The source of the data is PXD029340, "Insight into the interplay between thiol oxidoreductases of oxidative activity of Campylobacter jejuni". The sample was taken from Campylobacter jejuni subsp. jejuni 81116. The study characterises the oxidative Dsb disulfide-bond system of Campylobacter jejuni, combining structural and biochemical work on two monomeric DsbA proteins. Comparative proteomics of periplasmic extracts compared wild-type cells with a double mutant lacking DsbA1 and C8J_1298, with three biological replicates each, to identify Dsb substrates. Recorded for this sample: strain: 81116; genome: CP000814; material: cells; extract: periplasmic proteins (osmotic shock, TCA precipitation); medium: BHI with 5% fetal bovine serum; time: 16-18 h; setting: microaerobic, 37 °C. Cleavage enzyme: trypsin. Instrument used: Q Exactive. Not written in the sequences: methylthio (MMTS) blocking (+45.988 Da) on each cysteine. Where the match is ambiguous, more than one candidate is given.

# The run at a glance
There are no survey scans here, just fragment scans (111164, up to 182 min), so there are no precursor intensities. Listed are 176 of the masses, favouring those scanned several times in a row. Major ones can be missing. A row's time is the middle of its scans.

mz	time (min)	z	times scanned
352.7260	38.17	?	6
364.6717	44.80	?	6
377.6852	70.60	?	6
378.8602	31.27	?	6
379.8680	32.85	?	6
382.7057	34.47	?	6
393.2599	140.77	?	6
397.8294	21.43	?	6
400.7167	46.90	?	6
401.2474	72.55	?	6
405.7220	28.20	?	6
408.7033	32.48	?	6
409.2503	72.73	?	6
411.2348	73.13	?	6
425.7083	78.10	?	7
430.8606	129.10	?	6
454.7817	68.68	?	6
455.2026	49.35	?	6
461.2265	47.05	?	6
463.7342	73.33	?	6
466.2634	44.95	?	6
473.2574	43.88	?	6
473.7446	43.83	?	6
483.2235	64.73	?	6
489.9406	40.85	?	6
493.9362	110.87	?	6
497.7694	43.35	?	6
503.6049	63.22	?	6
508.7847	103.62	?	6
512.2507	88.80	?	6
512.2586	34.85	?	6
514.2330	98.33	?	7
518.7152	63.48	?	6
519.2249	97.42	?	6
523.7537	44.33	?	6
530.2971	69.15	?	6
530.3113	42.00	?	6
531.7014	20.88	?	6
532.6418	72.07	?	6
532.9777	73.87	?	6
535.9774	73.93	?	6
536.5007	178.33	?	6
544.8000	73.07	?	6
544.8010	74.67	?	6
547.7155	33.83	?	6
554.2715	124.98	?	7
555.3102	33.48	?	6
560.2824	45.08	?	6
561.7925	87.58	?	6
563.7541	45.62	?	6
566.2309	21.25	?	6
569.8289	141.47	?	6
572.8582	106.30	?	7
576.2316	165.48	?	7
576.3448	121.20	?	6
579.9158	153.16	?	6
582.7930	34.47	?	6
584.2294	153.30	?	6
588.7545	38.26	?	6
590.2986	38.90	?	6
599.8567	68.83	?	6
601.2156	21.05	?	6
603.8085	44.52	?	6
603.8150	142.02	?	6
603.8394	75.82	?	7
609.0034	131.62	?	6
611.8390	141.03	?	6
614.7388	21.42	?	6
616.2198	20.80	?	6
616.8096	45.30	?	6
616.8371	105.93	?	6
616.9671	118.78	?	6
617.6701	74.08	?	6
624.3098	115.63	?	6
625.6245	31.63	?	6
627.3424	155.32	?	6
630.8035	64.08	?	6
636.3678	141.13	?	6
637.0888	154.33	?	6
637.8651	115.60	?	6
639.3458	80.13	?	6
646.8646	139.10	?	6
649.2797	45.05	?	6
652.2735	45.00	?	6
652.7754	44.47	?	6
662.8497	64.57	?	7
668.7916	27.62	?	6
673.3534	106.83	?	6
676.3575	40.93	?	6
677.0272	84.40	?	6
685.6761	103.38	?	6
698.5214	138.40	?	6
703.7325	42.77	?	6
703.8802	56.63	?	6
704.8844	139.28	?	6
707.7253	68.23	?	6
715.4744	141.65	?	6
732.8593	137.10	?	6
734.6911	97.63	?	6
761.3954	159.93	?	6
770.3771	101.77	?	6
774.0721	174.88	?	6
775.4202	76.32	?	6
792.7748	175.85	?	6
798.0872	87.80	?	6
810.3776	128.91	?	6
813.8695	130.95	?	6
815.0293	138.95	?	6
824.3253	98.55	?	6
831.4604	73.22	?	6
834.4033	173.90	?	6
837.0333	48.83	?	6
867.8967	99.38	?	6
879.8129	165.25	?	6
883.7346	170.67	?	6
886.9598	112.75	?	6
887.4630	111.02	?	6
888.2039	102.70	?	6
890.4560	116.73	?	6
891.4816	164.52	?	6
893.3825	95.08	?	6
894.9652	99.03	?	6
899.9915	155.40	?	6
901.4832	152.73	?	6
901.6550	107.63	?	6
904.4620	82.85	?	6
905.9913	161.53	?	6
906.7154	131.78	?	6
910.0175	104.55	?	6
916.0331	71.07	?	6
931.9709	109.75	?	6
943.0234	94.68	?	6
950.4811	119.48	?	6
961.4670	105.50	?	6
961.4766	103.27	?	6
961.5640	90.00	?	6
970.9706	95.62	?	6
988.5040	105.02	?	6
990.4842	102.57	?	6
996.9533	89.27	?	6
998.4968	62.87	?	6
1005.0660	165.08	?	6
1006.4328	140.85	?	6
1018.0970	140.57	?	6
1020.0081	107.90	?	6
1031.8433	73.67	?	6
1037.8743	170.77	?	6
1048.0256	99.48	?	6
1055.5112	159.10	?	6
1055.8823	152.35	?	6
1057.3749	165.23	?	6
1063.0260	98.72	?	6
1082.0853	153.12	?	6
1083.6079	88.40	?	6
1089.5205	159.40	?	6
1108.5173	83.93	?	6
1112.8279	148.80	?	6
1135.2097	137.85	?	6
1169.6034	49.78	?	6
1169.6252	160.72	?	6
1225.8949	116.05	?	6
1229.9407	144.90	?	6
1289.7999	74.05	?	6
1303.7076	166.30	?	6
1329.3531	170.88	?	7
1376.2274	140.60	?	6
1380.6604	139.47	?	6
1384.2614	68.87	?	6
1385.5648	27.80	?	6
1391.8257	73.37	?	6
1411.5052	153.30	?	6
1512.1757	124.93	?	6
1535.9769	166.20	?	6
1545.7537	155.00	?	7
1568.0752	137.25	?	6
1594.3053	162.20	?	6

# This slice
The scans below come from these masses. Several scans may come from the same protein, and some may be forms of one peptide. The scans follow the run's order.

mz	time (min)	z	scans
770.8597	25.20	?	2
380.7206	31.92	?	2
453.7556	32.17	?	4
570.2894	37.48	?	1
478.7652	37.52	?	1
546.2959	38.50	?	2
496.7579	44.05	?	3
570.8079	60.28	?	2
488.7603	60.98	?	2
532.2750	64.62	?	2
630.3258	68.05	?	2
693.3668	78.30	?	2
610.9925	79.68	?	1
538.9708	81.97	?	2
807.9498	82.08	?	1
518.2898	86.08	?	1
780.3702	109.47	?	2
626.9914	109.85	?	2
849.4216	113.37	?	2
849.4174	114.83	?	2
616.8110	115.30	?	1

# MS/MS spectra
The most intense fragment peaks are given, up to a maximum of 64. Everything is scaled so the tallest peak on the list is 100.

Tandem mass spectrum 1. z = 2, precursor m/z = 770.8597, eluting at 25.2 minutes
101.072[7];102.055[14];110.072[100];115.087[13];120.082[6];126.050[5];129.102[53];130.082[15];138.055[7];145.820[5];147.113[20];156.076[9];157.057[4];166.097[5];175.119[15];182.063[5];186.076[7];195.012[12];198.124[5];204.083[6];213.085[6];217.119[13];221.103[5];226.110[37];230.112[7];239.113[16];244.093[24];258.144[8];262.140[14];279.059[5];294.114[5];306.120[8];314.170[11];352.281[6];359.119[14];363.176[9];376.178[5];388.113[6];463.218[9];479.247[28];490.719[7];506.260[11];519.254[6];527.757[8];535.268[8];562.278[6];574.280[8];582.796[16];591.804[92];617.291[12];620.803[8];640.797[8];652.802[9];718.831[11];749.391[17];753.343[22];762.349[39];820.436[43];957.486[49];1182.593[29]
Top candidate: NEDPQHASRPFDK
How sure: 0.99
Other possibilities: -
Peak assignments: Imm-Q 101.072, Imm-E 102.055, Imm-H 110.072, Imm-F 120.082, y1-18 129.102, y1 147.113, internal DP 213.085, b2 244.093, y2 262.140, b3 359.119, internal PQH 363.176, y8^2 479.247, y4 506.260, y10-18^2 582.796, y10^2 591.804, y11-17^2 640.797, y6 749.391, precursor-17^2 762.349, y7 820.436, y8 957.486, y10 1182.593

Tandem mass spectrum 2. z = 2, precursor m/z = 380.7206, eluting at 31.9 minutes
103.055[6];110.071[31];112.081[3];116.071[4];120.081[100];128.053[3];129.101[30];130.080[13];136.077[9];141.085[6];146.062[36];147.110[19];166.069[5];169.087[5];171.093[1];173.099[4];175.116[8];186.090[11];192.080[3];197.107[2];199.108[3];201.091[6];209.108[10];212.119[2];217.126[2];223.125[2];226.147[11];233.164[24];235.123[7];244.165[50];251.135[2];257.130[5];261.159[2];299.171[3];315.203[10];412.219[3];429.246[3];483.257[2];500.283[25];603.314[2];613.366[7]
Top candidate: FIANAPK
How sure: 0.99
Other possibilities: -
Peak assignments: Imm-F 120.081, y1-18 129.101, a2 233.164, y2 244.165, b2 261.159, internal IAN 299.171, y3 315.203, y4-17 412.219, y4 429.246, y5-17 483.257, y5 500.283, y6 613.366

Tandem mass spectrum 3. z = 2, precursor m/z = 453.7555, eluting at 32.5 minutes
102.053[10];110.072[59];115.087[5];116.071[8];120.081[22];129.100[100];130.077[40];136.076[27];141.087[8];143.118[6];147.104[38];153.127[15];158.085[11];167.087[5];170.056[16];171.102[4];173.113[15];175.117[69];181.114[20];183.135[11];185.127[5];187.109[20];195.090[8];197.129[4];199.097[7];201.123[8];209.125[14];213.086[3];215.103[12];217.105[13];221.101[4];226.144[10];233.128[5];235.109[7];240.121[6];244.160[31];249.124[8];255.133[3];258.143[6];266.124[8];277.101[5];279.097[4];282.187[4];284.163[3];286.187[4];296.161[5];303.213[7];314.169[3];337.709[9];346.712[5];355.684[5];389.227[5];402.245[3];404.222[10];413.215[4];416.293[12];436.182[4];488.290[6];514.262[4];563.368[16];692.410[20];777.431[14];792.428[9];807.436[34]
Top candidate: VDEFIKR
How sure: 0.99
Other possibilities: -
Peak assignments: Imm-F 120.081, y1 175.117, a2 187.109, b2 215.103, y4^2 282.187, y2-17 286.187, y2 303.213, y5-18^2 337.709, y5^2 346.712, y6^2 404.222, y3 416.293, y4 563.368, y5 692.410, y6 807.436

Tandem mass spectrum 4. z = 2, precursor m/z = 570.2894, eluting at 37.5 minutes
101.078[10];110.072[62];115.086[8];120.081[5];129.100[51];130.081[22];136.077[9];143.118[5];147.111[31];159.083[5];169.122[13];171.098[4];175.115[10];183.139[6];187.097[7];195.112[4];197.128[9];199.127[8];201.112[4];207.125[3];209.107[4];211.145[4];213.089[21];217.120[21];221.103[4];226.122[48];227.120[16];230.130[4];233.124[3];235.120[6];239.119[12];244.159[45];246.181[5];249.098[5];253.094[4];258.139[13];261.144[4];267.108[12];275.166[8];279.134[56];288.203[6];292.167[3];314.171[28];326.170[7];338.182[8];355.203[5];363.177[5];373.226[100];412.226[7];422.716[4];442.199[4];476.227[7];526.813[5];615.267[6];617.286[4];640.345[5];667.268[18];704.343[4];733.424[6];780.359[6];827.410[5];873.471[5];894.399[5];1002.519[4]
Top candidate: HEADDVINVK
How sure: 0.99
Other possibilities: -
Peak assignments: Imm-H 110.072, y1 147.111, y2 246.181, b2-18 249.098, b2 267.108, b6 667.268, b7 780.359, y8 873.471, b8 894.399, y9 1002.519

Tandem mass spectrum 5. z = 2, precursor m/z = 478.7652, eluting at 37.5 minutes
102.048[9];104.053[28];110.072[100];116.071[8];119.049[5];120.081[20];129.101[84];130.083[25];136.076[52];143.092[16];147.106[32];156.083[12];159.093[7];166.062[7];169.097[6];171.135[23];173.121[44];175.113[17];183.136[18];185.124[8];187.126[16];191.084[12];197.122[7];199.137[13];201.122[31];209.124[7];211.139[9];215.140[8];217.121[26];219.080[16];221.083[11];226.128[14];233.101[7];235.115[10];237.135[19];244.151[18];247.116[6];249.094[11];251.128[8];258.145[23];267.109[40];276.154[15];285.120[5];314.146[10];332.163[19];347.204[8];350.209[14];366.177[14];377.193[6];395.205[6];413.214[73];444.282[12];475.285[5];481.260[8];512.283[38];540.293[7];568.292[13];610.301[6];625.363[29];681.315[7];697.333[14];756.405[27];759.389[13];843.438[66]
Top candidate: ISMIVHEK
How sure: 0.99
Other possibilities: -
Peak assignments: Imm-M 104.053, Imm-H 110.072, y1-18 129.101, b2 201.122, y2-18 258.145, y2 276.154, b3 332.163, internal VHE 366.177, y3-18 395.205, y3 413.214, internal MIVH 481.260, y4 512.283, y5 625.363, y6 756.405, y7 843.438

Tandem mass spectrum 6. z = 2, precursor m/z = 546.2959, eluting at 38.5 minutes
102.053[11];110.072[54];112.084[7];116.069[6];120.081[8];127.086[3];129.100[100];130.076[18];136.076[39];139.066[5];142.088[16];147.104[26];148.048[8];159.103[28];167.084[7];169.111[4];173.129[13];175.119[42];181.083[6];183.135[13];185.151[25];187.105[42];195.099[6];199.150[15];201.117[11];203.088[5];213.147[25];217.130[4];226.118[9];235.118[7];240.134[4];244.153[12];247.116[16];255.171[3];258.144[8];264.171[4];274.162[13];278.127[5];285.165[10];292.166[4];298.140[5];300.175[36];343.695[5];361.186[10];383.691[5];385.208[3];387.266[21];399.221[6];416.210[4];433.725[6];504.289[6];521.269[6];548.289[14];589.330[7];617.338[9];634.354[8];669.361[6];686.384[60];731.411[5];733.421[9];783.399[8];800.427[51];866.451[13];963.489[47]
Top candidate: KYNPSDIVR
How sure: 0.99
Other possibilities: -
Peak assignments: Imm-Y 136.076, y1 175.119, a2 264.171, b2 292.166, y6^2 343.695, y5 589.330, y6-17 669.361, y6 686.384, y7-17 783.399, y7 800.427, y8 963.489

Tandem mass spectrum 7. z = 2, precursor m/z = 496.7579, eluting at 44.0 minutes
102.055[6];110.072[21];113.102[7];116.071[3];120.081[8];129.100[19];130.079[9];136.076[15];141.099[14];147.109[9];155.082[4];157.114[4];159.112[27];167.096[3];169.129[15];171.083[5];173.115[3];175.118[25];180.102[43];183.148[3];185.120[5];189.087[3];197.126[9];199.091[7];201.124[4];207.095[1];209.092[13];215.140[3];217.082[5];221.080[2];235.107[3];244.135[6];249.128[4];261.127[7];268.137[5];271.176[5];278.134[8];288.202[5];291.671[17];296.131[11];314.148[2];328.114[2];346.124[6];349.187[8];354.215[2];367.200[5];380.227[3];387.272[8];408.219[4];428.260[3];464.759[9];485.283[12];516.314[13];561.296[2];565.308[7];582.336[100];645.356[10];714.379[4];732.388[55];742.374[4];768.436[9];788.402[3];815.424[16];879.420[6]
Top candidate: LM(+15.99)SEEVLR
How sure: 0.99
Other possibilities: -
Peak assignments: Imm-E 102.055, y1 175.118, b2 261.127, y2-17 271.176, y2 288.202, internal SEE-18 328.114, internal SEE 346.124, y3 387.272, precursor-64^2 464.759, y4 516.314, y5 645.356, y6-18 714.379, y6 732.388, y7-64 815.424, y7 879.420

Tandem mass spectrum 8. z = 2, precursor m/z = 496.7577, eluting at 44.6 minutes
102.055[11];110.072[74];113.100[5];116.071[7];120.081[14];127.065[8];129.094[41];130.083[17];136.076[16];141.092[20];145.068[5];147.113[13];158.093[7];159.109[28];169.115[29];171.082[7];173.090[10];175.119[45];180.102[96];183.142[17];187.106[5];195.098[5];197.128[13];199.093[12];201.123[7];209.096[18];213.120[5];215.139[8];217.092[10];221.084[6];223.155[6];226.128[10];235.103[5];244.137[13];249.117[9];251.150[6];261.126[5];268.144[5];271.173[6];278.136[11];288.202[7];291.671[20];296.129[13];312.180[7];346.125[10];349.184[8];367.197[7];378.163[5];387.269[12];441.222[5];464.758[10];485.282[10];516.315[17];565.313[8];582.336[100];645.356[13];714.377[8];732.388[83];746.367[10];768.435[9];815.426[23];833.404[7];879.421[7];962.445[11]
Same precursor as scan 7. The peaks in common include scan 7's b2, y1, y2, y3, y4, y5, y6 and y7.
Top candidate: LM(+15.99)SEEVLR
How sure: 0.99
Other possibilities: -
Peak assignments: Imm-E 102.055, y1-17 158.093, y1 175.119, b2-64 197.128, b2 261.126, y2-17 271.173, y2 288.202, internal SEE 346.125, y3 387.269, precursor-64^2 464.758, y4 516.315, y5 645.356, y6-18 714.377, y6 732.388, y7-64 815.426, y7 879.421

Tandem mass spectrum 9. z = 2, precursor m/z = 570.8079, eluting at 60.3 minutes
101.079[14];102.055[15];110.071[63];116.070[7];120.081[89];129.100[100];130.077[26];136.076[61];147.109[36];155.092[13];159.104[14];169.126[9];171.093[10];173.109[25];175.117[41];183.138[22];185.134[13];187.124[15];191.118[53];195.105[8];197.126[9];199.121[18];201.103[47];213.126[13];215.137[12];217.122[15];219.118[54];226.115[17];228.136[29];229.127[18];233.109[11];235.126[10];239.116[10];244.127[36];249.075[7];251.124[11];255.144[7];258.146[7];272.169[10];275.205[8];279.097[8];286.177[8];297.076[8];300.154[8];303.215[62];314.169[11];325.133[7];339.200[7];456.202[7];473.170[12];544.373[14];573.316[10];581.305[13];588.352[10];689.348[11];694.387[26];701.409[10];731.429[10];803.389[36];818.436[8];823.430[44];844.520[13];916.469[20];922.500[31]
Top candidate: AFVELYDKR
How sure: 0.99
Other possibilities: -
Peak assignments: Imm-E 102.055, Imm-F 120.081, Imm-Y 136.076, y1 175.117, a2 191.118, b2-18 201.103, y2 303.215, y4 581.305, y5 694.387, y6 823.430, y7 922.500

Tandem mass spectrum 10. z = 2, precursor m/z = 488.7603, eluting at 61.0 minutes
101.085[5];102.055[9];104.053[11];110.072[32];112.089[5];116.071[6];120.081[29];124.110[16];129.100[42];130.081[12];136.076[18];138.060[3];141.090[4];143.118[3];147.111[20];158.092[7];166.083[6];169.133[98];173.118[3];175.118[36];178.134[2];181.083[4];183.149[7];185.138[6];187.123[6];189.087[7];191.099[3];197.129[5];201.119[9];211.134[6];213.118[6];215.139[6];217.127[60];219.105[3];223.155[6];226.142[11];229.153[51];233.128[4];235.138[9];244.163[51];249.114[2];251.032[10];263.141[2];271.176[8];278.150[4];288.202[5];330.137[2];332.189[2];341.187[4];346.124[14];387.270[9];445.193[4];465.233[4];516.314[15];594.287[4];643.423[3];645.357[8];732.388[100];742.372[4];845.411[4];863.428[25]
Compared with scan 8, this peptide measures about 15.99 Da lighter. Recurring here: scan 8's y1, y2, y3, y4, y5 and y6. Moved by the same mass: that scan's y7 to 863.428.
Top candidate: LMSEEVLR
How sure: 0.99
Other possibilities: -
Peak assignments: Imm-E 102.055, Imm-M 104.053, y1-17 158.092, y1 175.118, y2-17 271.176, y2 288.202, internal SEE 346.124, y3 387.270, internal SEEV 445.193, y4 516.314, y5 645.357, y6 732.388, y7-18 845.411, y7 863.428

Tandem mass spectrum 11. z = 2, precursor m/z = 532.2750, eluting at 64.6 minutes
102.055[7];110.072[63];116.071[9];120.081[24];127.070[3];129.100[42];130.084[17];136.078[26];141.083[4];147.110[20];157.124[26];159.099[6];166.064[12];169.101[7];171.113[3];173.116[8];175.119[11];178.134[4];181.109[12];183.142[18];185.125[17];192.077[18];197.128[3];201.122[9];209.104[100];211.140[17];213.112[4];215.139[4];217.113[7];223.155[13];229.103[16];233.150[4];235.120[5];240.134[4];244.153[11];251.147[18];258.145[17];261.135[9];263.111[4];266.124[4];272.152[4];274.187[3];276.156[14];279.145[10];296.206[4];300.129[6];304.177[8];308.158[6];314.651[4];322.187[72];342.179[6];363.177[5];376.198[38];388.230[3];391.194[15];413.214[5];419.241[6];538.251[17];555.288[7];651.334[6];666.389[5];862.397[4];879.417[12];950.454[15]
Top candidate: IANNIFDEK
How sure: 0.99
Other possibilities: -
Peak assignments: Imm-E 102.055, Imm-F 120.081, y1-17 130.084, b2 185.125, y2-18 258.145, y2 276.156, b4 413.214, y4 538.251, y5 651.334, y7-17 862.397, y7 879.417, y8 950.454

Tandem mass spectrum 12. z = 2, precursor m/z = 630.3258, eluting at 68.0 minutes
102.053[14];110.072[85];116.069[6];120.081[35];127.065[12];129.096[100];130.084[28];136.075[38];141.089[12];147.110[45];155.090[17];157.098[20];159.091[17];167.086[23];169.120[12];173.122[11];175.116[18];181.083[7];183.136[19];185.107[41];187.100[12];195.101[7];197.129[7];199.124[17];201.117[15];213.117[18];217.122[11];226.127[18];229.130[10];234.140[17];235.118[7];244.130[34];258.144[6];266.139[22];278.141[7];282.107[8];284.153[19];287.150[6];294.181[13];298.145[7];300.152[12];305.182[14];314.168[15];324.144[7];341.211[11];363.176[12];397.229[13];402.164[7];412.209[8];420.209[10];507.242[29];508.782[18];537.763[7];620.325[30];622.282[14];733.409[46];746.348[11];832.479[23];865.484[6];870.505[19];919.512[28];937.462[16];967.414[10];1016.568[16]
Top candidate: AGDPSVLISDASK
How sure: 0.99
Other possibilities: -
Peak assignments: y1-17 130.084, y3 305.182, y4 420.209, y5 507.242, y10^2 508.782, y6 620.325, y7 733.409, y8 832.479, y9 919.512, b10-18 937.462, y10 1016.568

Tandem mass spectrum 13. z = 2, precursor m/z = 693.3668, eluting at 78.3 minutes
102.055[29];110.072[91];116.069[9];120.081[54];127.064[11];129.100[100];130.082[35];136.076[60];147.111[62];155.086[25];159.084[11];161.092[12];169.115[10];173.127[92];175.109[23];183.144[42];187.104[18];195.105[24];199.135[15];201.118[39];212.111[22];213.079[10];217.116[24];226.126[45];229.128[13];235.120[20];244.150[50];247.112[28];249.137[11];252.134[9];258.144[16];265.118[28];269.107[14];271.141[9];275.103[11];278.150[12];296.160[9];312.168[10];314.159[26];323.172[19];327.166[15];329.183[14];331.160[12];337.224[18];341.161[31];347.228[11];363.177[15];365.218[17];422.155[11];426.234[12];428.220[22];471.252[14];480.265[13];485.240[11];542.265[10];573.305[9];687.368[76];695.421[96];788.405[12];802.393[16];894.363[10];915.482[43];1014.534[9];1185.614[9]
Top candidate: SLGNVIDPNESIK
How sure: 0.99
Other possibilities: -
Peak assignments: Imm-E 102.055, y1 147.111, a2 173.127, b3 258.144, internal GNV 271.141, y3 347.228, b5 471.252, y6 687.368, y7 802.393, y8 915.482, y9 1014.534, y11 1185.614

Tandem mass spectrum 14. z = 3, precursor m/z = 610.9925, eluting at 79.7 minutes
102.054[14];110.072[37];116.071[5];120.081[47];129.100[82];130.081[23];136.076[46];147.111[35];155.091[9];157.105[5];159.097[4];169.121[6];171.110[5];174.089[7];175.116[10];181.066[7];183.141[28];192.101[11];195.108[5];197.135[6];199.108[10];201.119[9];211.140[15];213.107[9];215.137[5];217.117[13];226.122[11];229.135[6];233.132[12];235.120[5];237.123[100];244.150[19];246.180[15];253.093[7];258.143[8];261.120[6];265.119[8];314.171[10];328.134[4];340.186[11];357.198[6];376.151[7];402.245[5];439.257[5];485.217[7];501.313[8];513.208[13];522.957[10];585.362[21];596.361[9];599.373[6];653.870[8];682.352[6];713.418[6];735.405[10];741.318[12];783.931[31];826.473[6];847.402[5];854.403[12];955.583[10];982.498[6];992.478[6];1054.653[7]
Top candidate: TYPYDHVELKPIEVK
How sure: 0.99
Other possibilities: -
Peak assignments: Imm-E 102.054, Imm-H 110.072, Imm-Y 136.076, y1 147.111, a2 237.123, y2 246.180, b2 265.119, internal PIE 340.186, internal PYD 376.151, internal PIEV 439.257, internal PYDH 513.208, y13^3 522.957, y5 585.362, y10^2 596.361, y11^2 653.870, y12^2 735.405, internal PYDHVE 741.318, y13^2 783.931, y8 955.583, y9 1054.653

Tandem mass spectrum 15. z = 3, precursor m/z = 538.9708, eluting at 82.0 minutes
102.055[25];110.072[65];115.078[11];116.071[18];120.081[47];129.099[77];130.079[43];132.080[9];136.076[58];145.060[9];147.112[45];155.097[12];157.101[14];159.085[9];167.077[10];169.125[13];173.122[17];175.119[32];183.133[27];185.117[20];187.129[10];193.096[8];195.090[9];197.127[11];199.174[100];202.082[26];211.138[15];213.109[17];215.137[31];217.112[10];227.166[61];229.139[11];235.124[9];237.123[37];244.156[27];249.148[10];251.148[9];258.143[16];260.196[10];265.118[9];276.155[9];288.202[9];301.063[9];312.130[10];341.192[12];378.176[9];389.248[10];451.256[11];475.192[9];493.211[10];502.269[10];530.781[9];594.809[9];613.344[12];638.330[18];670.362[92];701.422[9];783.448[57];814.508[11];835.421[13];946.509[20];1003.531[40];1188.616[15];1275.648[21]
Top candidate: ILISGGAGYIGSHTLR
How sure: 0.99
Other possibilities: -
Peak assignments: Imm-H 110.072, Imm-Y 136.076, y1 175.119, internal SGG 202.082, internal ISG 258.143, y2 288.202, y3 389.248, y9^2 502.269, y12^2 594.809, y5 613.344, y13^2 638.330, y6 670.362, y7 783.448, y8 946.509, y9 1003.531, y12 1188.616, y13 1275.648

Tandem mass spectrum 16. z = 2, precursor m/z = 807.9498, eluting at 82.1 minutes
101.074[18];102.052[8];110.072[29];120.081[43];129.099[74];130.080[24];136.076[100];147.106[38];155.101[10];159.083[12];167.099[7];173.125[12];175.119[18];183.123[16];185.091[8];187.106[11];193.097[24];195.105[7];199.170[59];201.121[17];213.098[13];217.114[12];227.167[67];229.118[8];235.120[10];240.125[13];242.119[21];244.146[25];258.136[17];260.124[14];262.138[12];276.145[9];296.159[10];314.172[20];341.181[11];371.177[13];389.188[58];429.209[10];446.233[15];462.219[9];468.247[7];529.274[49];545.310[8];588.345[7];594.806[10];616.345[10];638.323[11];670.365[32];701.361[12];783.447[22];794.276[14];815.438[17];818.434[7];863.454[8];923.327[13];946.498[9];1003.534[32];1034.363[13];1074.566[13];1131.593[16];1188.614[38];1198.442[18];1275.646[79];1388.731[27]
The same neutral mass as scan 15, at another charge and at about the same time. Recurring here: that scan's y1, y6, y7, y9, y12, y12^2, y13 and y13^2.
Top candidate: ILISGGAGYIGSHTLR
How sure: 0.99
Other possibilities: -
Peak assignments: Imm-H 110.072, Imm-Y 136.076, y1 175.119, y10-17^2 529.274, y12^2 594.806, y13^2 638.323, y6 670.365, y7 783.447, y9 1003.534, y10 1074.566, y11 1131.593, y12 1188.614, y13 1275.646, y14 1388.731

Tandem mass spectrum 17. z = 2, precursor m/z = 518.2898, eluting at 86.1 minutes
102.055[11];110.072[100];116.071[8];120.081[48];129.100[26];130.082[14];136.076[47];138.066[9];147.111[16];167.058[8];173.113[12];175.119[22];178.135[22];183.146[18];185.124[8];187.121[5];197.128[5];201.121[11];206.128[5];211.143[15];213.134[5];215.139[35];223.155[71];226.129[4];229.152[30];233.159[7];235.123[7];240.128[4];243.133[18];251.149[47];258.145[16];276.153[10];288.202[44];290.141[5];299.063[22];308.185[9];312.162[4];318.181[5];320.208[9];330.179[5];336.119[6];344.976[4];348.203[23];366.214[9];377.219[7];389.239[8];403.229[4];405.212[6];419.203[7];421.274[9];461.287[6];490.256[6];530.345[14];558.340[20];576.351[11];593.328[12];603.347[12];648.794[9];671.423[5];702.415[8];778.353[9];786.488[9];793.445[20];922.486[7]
Top candidate: LESLGFIEK
How sure: 0.50
Other possibilities: LESLGFLEK (prob. 0.50)
Peak assignments for the first candidate: Imm-E 102.055, Imm-F 120.081, y1 147.111, a2 215.139, b2 243.133, y2-18 258.145, y2 276.153, y3 389.239, y5 593.328, y7 793.445, y8 922.486

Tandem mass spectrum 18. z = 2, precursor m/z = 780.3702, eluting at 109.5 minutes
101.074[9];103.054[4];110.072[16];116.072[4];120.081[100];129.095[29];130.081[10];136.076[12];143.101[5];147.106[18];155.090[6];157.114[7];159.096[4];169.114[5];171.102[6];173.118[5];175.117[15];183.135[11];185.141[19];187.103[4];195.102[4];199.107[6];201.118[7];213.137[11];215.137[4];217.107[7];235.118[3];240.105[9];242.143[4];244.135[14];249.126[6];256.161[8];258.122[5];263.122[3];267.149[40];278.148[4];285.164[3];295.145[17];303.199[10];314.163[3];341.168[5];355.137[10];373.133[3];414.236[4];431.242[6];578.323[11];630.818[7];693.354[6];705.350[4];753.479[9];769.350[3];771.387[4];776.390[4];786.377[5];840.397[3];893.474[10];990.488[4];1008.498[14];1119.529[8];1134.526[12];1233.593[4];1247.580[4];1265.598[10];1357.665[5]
Top candidate: FFEQDLSDFQGVK
How sure: 0.99
Other possibilities: -
Peak assignments: Imm-F 120.081, a2 267.149, b2 295.145, y3 303.199, internal EQD 373.133, y4-17 414.236, y5 578.323, y6 693.354, y8 893.474, y9-18 990.488, y9 1008.498, y10-17 1119.529, y11-18 1247.580, y11 1265.598

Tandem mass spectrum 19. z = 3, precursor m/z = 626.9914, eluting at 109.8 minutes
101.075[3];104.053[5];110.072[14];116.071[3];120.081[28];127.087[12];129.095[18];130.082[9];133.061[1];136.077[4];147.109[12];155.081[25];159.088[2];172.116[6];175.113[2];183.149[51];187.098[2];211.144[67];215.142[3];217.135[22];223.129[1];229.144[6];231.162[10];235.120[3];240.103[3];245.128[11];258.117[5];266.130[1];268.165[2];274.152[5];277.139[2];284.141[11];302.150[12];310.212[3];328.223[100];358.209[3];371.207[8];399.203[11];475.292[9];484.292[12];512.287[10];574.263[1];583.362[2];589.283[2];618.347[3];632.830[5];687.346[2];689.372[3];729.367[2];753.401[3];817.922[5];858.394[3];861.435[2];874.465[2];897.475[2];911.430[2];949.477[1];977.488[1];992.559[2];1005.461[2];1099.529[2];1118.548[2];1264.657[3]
Top candidate: MLEQIGSVDRVDEFIK
How sure: 0.90
Other possibilities: -
Peak assignments: Imm-M 104.053, Imm-F 120.081, a2 217.135, y11^2 632.830, y12^2 689.372, y13^2 753.401, y14^2 817.922, y15^2 874.465, y11 1264.657

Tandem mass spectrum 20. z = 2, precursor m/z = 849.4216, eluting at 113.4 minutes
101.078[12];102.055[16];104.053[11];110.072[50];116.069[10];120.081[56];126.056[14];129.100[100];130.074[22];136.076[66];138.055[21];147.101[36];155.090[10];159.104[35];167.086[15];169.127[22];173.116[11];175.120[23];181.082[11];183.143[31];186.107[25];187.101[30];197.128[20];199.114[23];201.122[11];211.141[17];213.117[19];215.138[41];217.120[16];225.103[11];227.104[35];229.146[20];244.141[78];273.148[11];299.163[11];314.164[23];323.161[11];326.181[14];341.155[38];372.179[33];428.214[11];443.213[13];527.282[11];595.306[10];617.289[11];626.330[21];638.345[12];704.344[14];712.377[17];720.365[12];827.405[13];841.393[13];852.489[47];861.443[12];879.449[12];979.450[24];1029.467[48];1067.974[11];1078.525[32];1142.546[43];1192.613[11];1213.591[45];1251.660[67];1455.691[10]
Top candidate: IEEIALSDDYFVQR
How sure: 0.99
Other possibilities: -
Peak assignments: Imm-E 102.055, Imm-F 120.081, Imm-Y 136.076, y1 175.120, a2 215.138, b3 372.179, internal EEIA 443.213, y5 712.377, y6 827.405, y8 1029.467, y9 1142.546, y10 1213.591, y12 1455.691

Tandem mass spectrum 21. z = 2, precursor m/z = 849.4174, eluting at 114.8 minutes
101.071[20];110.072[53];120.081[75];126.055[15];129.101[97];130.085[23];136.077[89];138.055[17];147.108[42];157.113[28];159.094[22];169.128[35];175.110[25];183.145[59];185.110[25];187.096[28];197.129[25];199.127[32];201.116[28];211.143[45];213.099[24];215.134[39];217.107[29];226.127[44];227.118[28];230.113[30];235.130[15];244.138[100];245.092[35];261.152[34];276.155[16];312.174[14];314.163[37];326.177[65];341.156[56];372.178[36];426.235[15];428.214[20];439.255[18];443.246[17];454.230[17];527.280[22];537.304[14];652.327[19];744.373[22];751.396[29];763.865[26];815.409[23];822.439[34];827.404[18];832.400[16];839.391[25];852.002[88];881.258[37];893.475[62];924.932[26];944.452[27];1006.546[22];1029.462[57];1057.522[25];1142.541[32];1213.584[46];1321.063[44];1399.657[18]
Same precursor as scan 20. Recurring here: that scan's b3, y6, y8, y9 and y10.
Top candidate: IEEIALSDDYFVQR
How sure: 0.90
Other possibilities: -
Peak assignments: Imm-Q 101.071, Imm-F 120.081, Imm-Y 136.077, b3 372.178, y6 827.404, y8 1029.462, y9 1142.541, y10 1213.584

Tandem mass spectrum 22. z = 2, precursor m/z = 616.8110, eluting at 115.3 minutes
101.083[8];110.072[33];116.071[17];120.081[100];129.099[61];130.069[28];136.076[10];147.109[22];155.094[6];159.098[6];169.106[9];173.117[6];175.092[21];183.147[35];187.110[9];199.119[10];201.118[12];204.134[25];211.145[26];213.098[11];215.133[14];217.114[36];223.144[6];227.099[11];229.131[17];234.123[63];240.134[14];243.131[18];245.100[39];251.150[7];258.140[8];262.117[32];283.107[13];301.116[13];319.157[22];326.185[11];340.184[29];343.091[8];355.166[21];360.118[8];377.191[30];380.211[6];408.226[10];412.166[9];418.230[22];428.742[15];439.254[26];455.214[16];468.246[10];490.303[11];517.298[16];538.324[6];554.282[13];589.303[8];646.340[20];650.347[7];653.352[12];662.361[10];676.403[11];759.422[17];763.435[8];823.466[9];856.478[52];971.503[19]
Top candidate: NFDPLEVVDGK
How sure: 0.99
Other possibilities: -
Peak assignments: Imm-F 120.081, y2-17 187.110, y2 204.134, a2 234.123, b2 262.117, y3 319.157, internal PLE 340.184, b3-17 360.118, y7^2 380.211, y4 418.230, y8^2 428.742, internal PLEV 439.254, internal DPLE 455.214, y5 517.298, internal PLEVV 538.324, y6 646.340, internal PLEVVD 653.352, y7 759.422, y8 856.478, y9 971.503

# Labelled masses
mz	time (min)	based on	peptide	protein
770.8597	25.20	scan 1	NEDPQHASRPFDK	3-oxoacyl-[acyl-carrier-protein] synthase 2 (A0A5T1QW15)
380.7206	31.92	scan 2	FIANAPK	valS
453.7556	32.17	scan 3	VDEFIKR	Citrate synthase (A0A5T0PYH9)
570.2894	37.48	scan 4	HEADDVINVK	Lipoprotein (A0A5Y6NA17)
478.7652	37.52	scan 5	ISMIVHEK	Aspartokinase (A0A698FJI1)
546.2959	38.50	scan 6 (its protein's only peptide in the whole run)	KYNPSDIVR	ilvN (rests on one peptide)
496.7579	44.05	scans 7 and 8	LM(+15.99)SEEVLR	galE
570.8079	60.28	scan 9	AFVELYDKR	valS
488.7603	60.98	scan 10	LMSEEVLR	galE
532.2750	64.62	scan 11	IANNIFDEK	Lipoprotein (A0A5Y6NA17)
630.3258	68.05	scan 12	AGDPSVLISDASK	galE
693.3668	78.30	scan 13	SLGNVIDPNESIK	valS
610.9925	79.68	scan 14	TYPYDHVELKPIEVK	Citrate synthase (A0A5T0PYH9)
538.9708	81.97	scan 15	ILISGGAGYIGSHTLR	galE
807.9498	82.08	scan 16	ILISGGAGYIGSHTLR	galE
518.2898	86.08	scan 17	LESLGFIEK (I or L uncertain)	valS
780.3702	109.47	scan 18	FFEQDLSDFQGVK	galE
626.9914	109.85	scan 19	MLEQIGSVDRVDEFIK	Citrate synthase (A0A5T0PYH9)
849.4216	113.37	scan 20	IEEIALSDDYFVQR	Citrate synthase (A0A5T0PYH9)
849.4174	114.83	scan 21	IEEIALSDDYFVQR	Citrate synthase (A0A5T0PYH9)
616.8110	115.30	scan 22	NFDPLEVVDGK	3-oxoacyl-[acyl-carrier-protein] synthase 2 (A0A5T1QW15)

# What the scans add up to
- Scans 1 and 22: 2 peptides of 3-oxoacyl-[acyl-carrier-protein] synthase 2 (B9Q63_07560, A0A5T1QW15). These scans cover residues 54-64 and 210-222 of its 404 residues.
- Scans 2, 9, 13 and 17: 4 peptides of Valine--tRNA ligase (valS, Q9PPE4). These scans cover residues 155-163, 322-330, 531-543 and 835-841 of its 870 residues.
- Scans 3, 14, 19, 20 and 21: 4 peptides of Citrate synthase (BG735_02655, A0A5T0PYH9). These scans cover residues 205-219, 276-292 and 344-357 of its 422 residues.
- Scans 4 and 11: 2 peptides of Lipoprotein (D0Y30_01075, A0A5Y6NA17). These scans cover residues 24-32 and 70-79 of its 170 residues.
- Scans 7, 8, 10, 12, 15, 16 and 18: 4 peptides of UDP-glucose 4-epimerase (galE, Q9K5D5). These scans cover residues 5-20, 54-66, 153-160 and 290-302 of its 330 residues.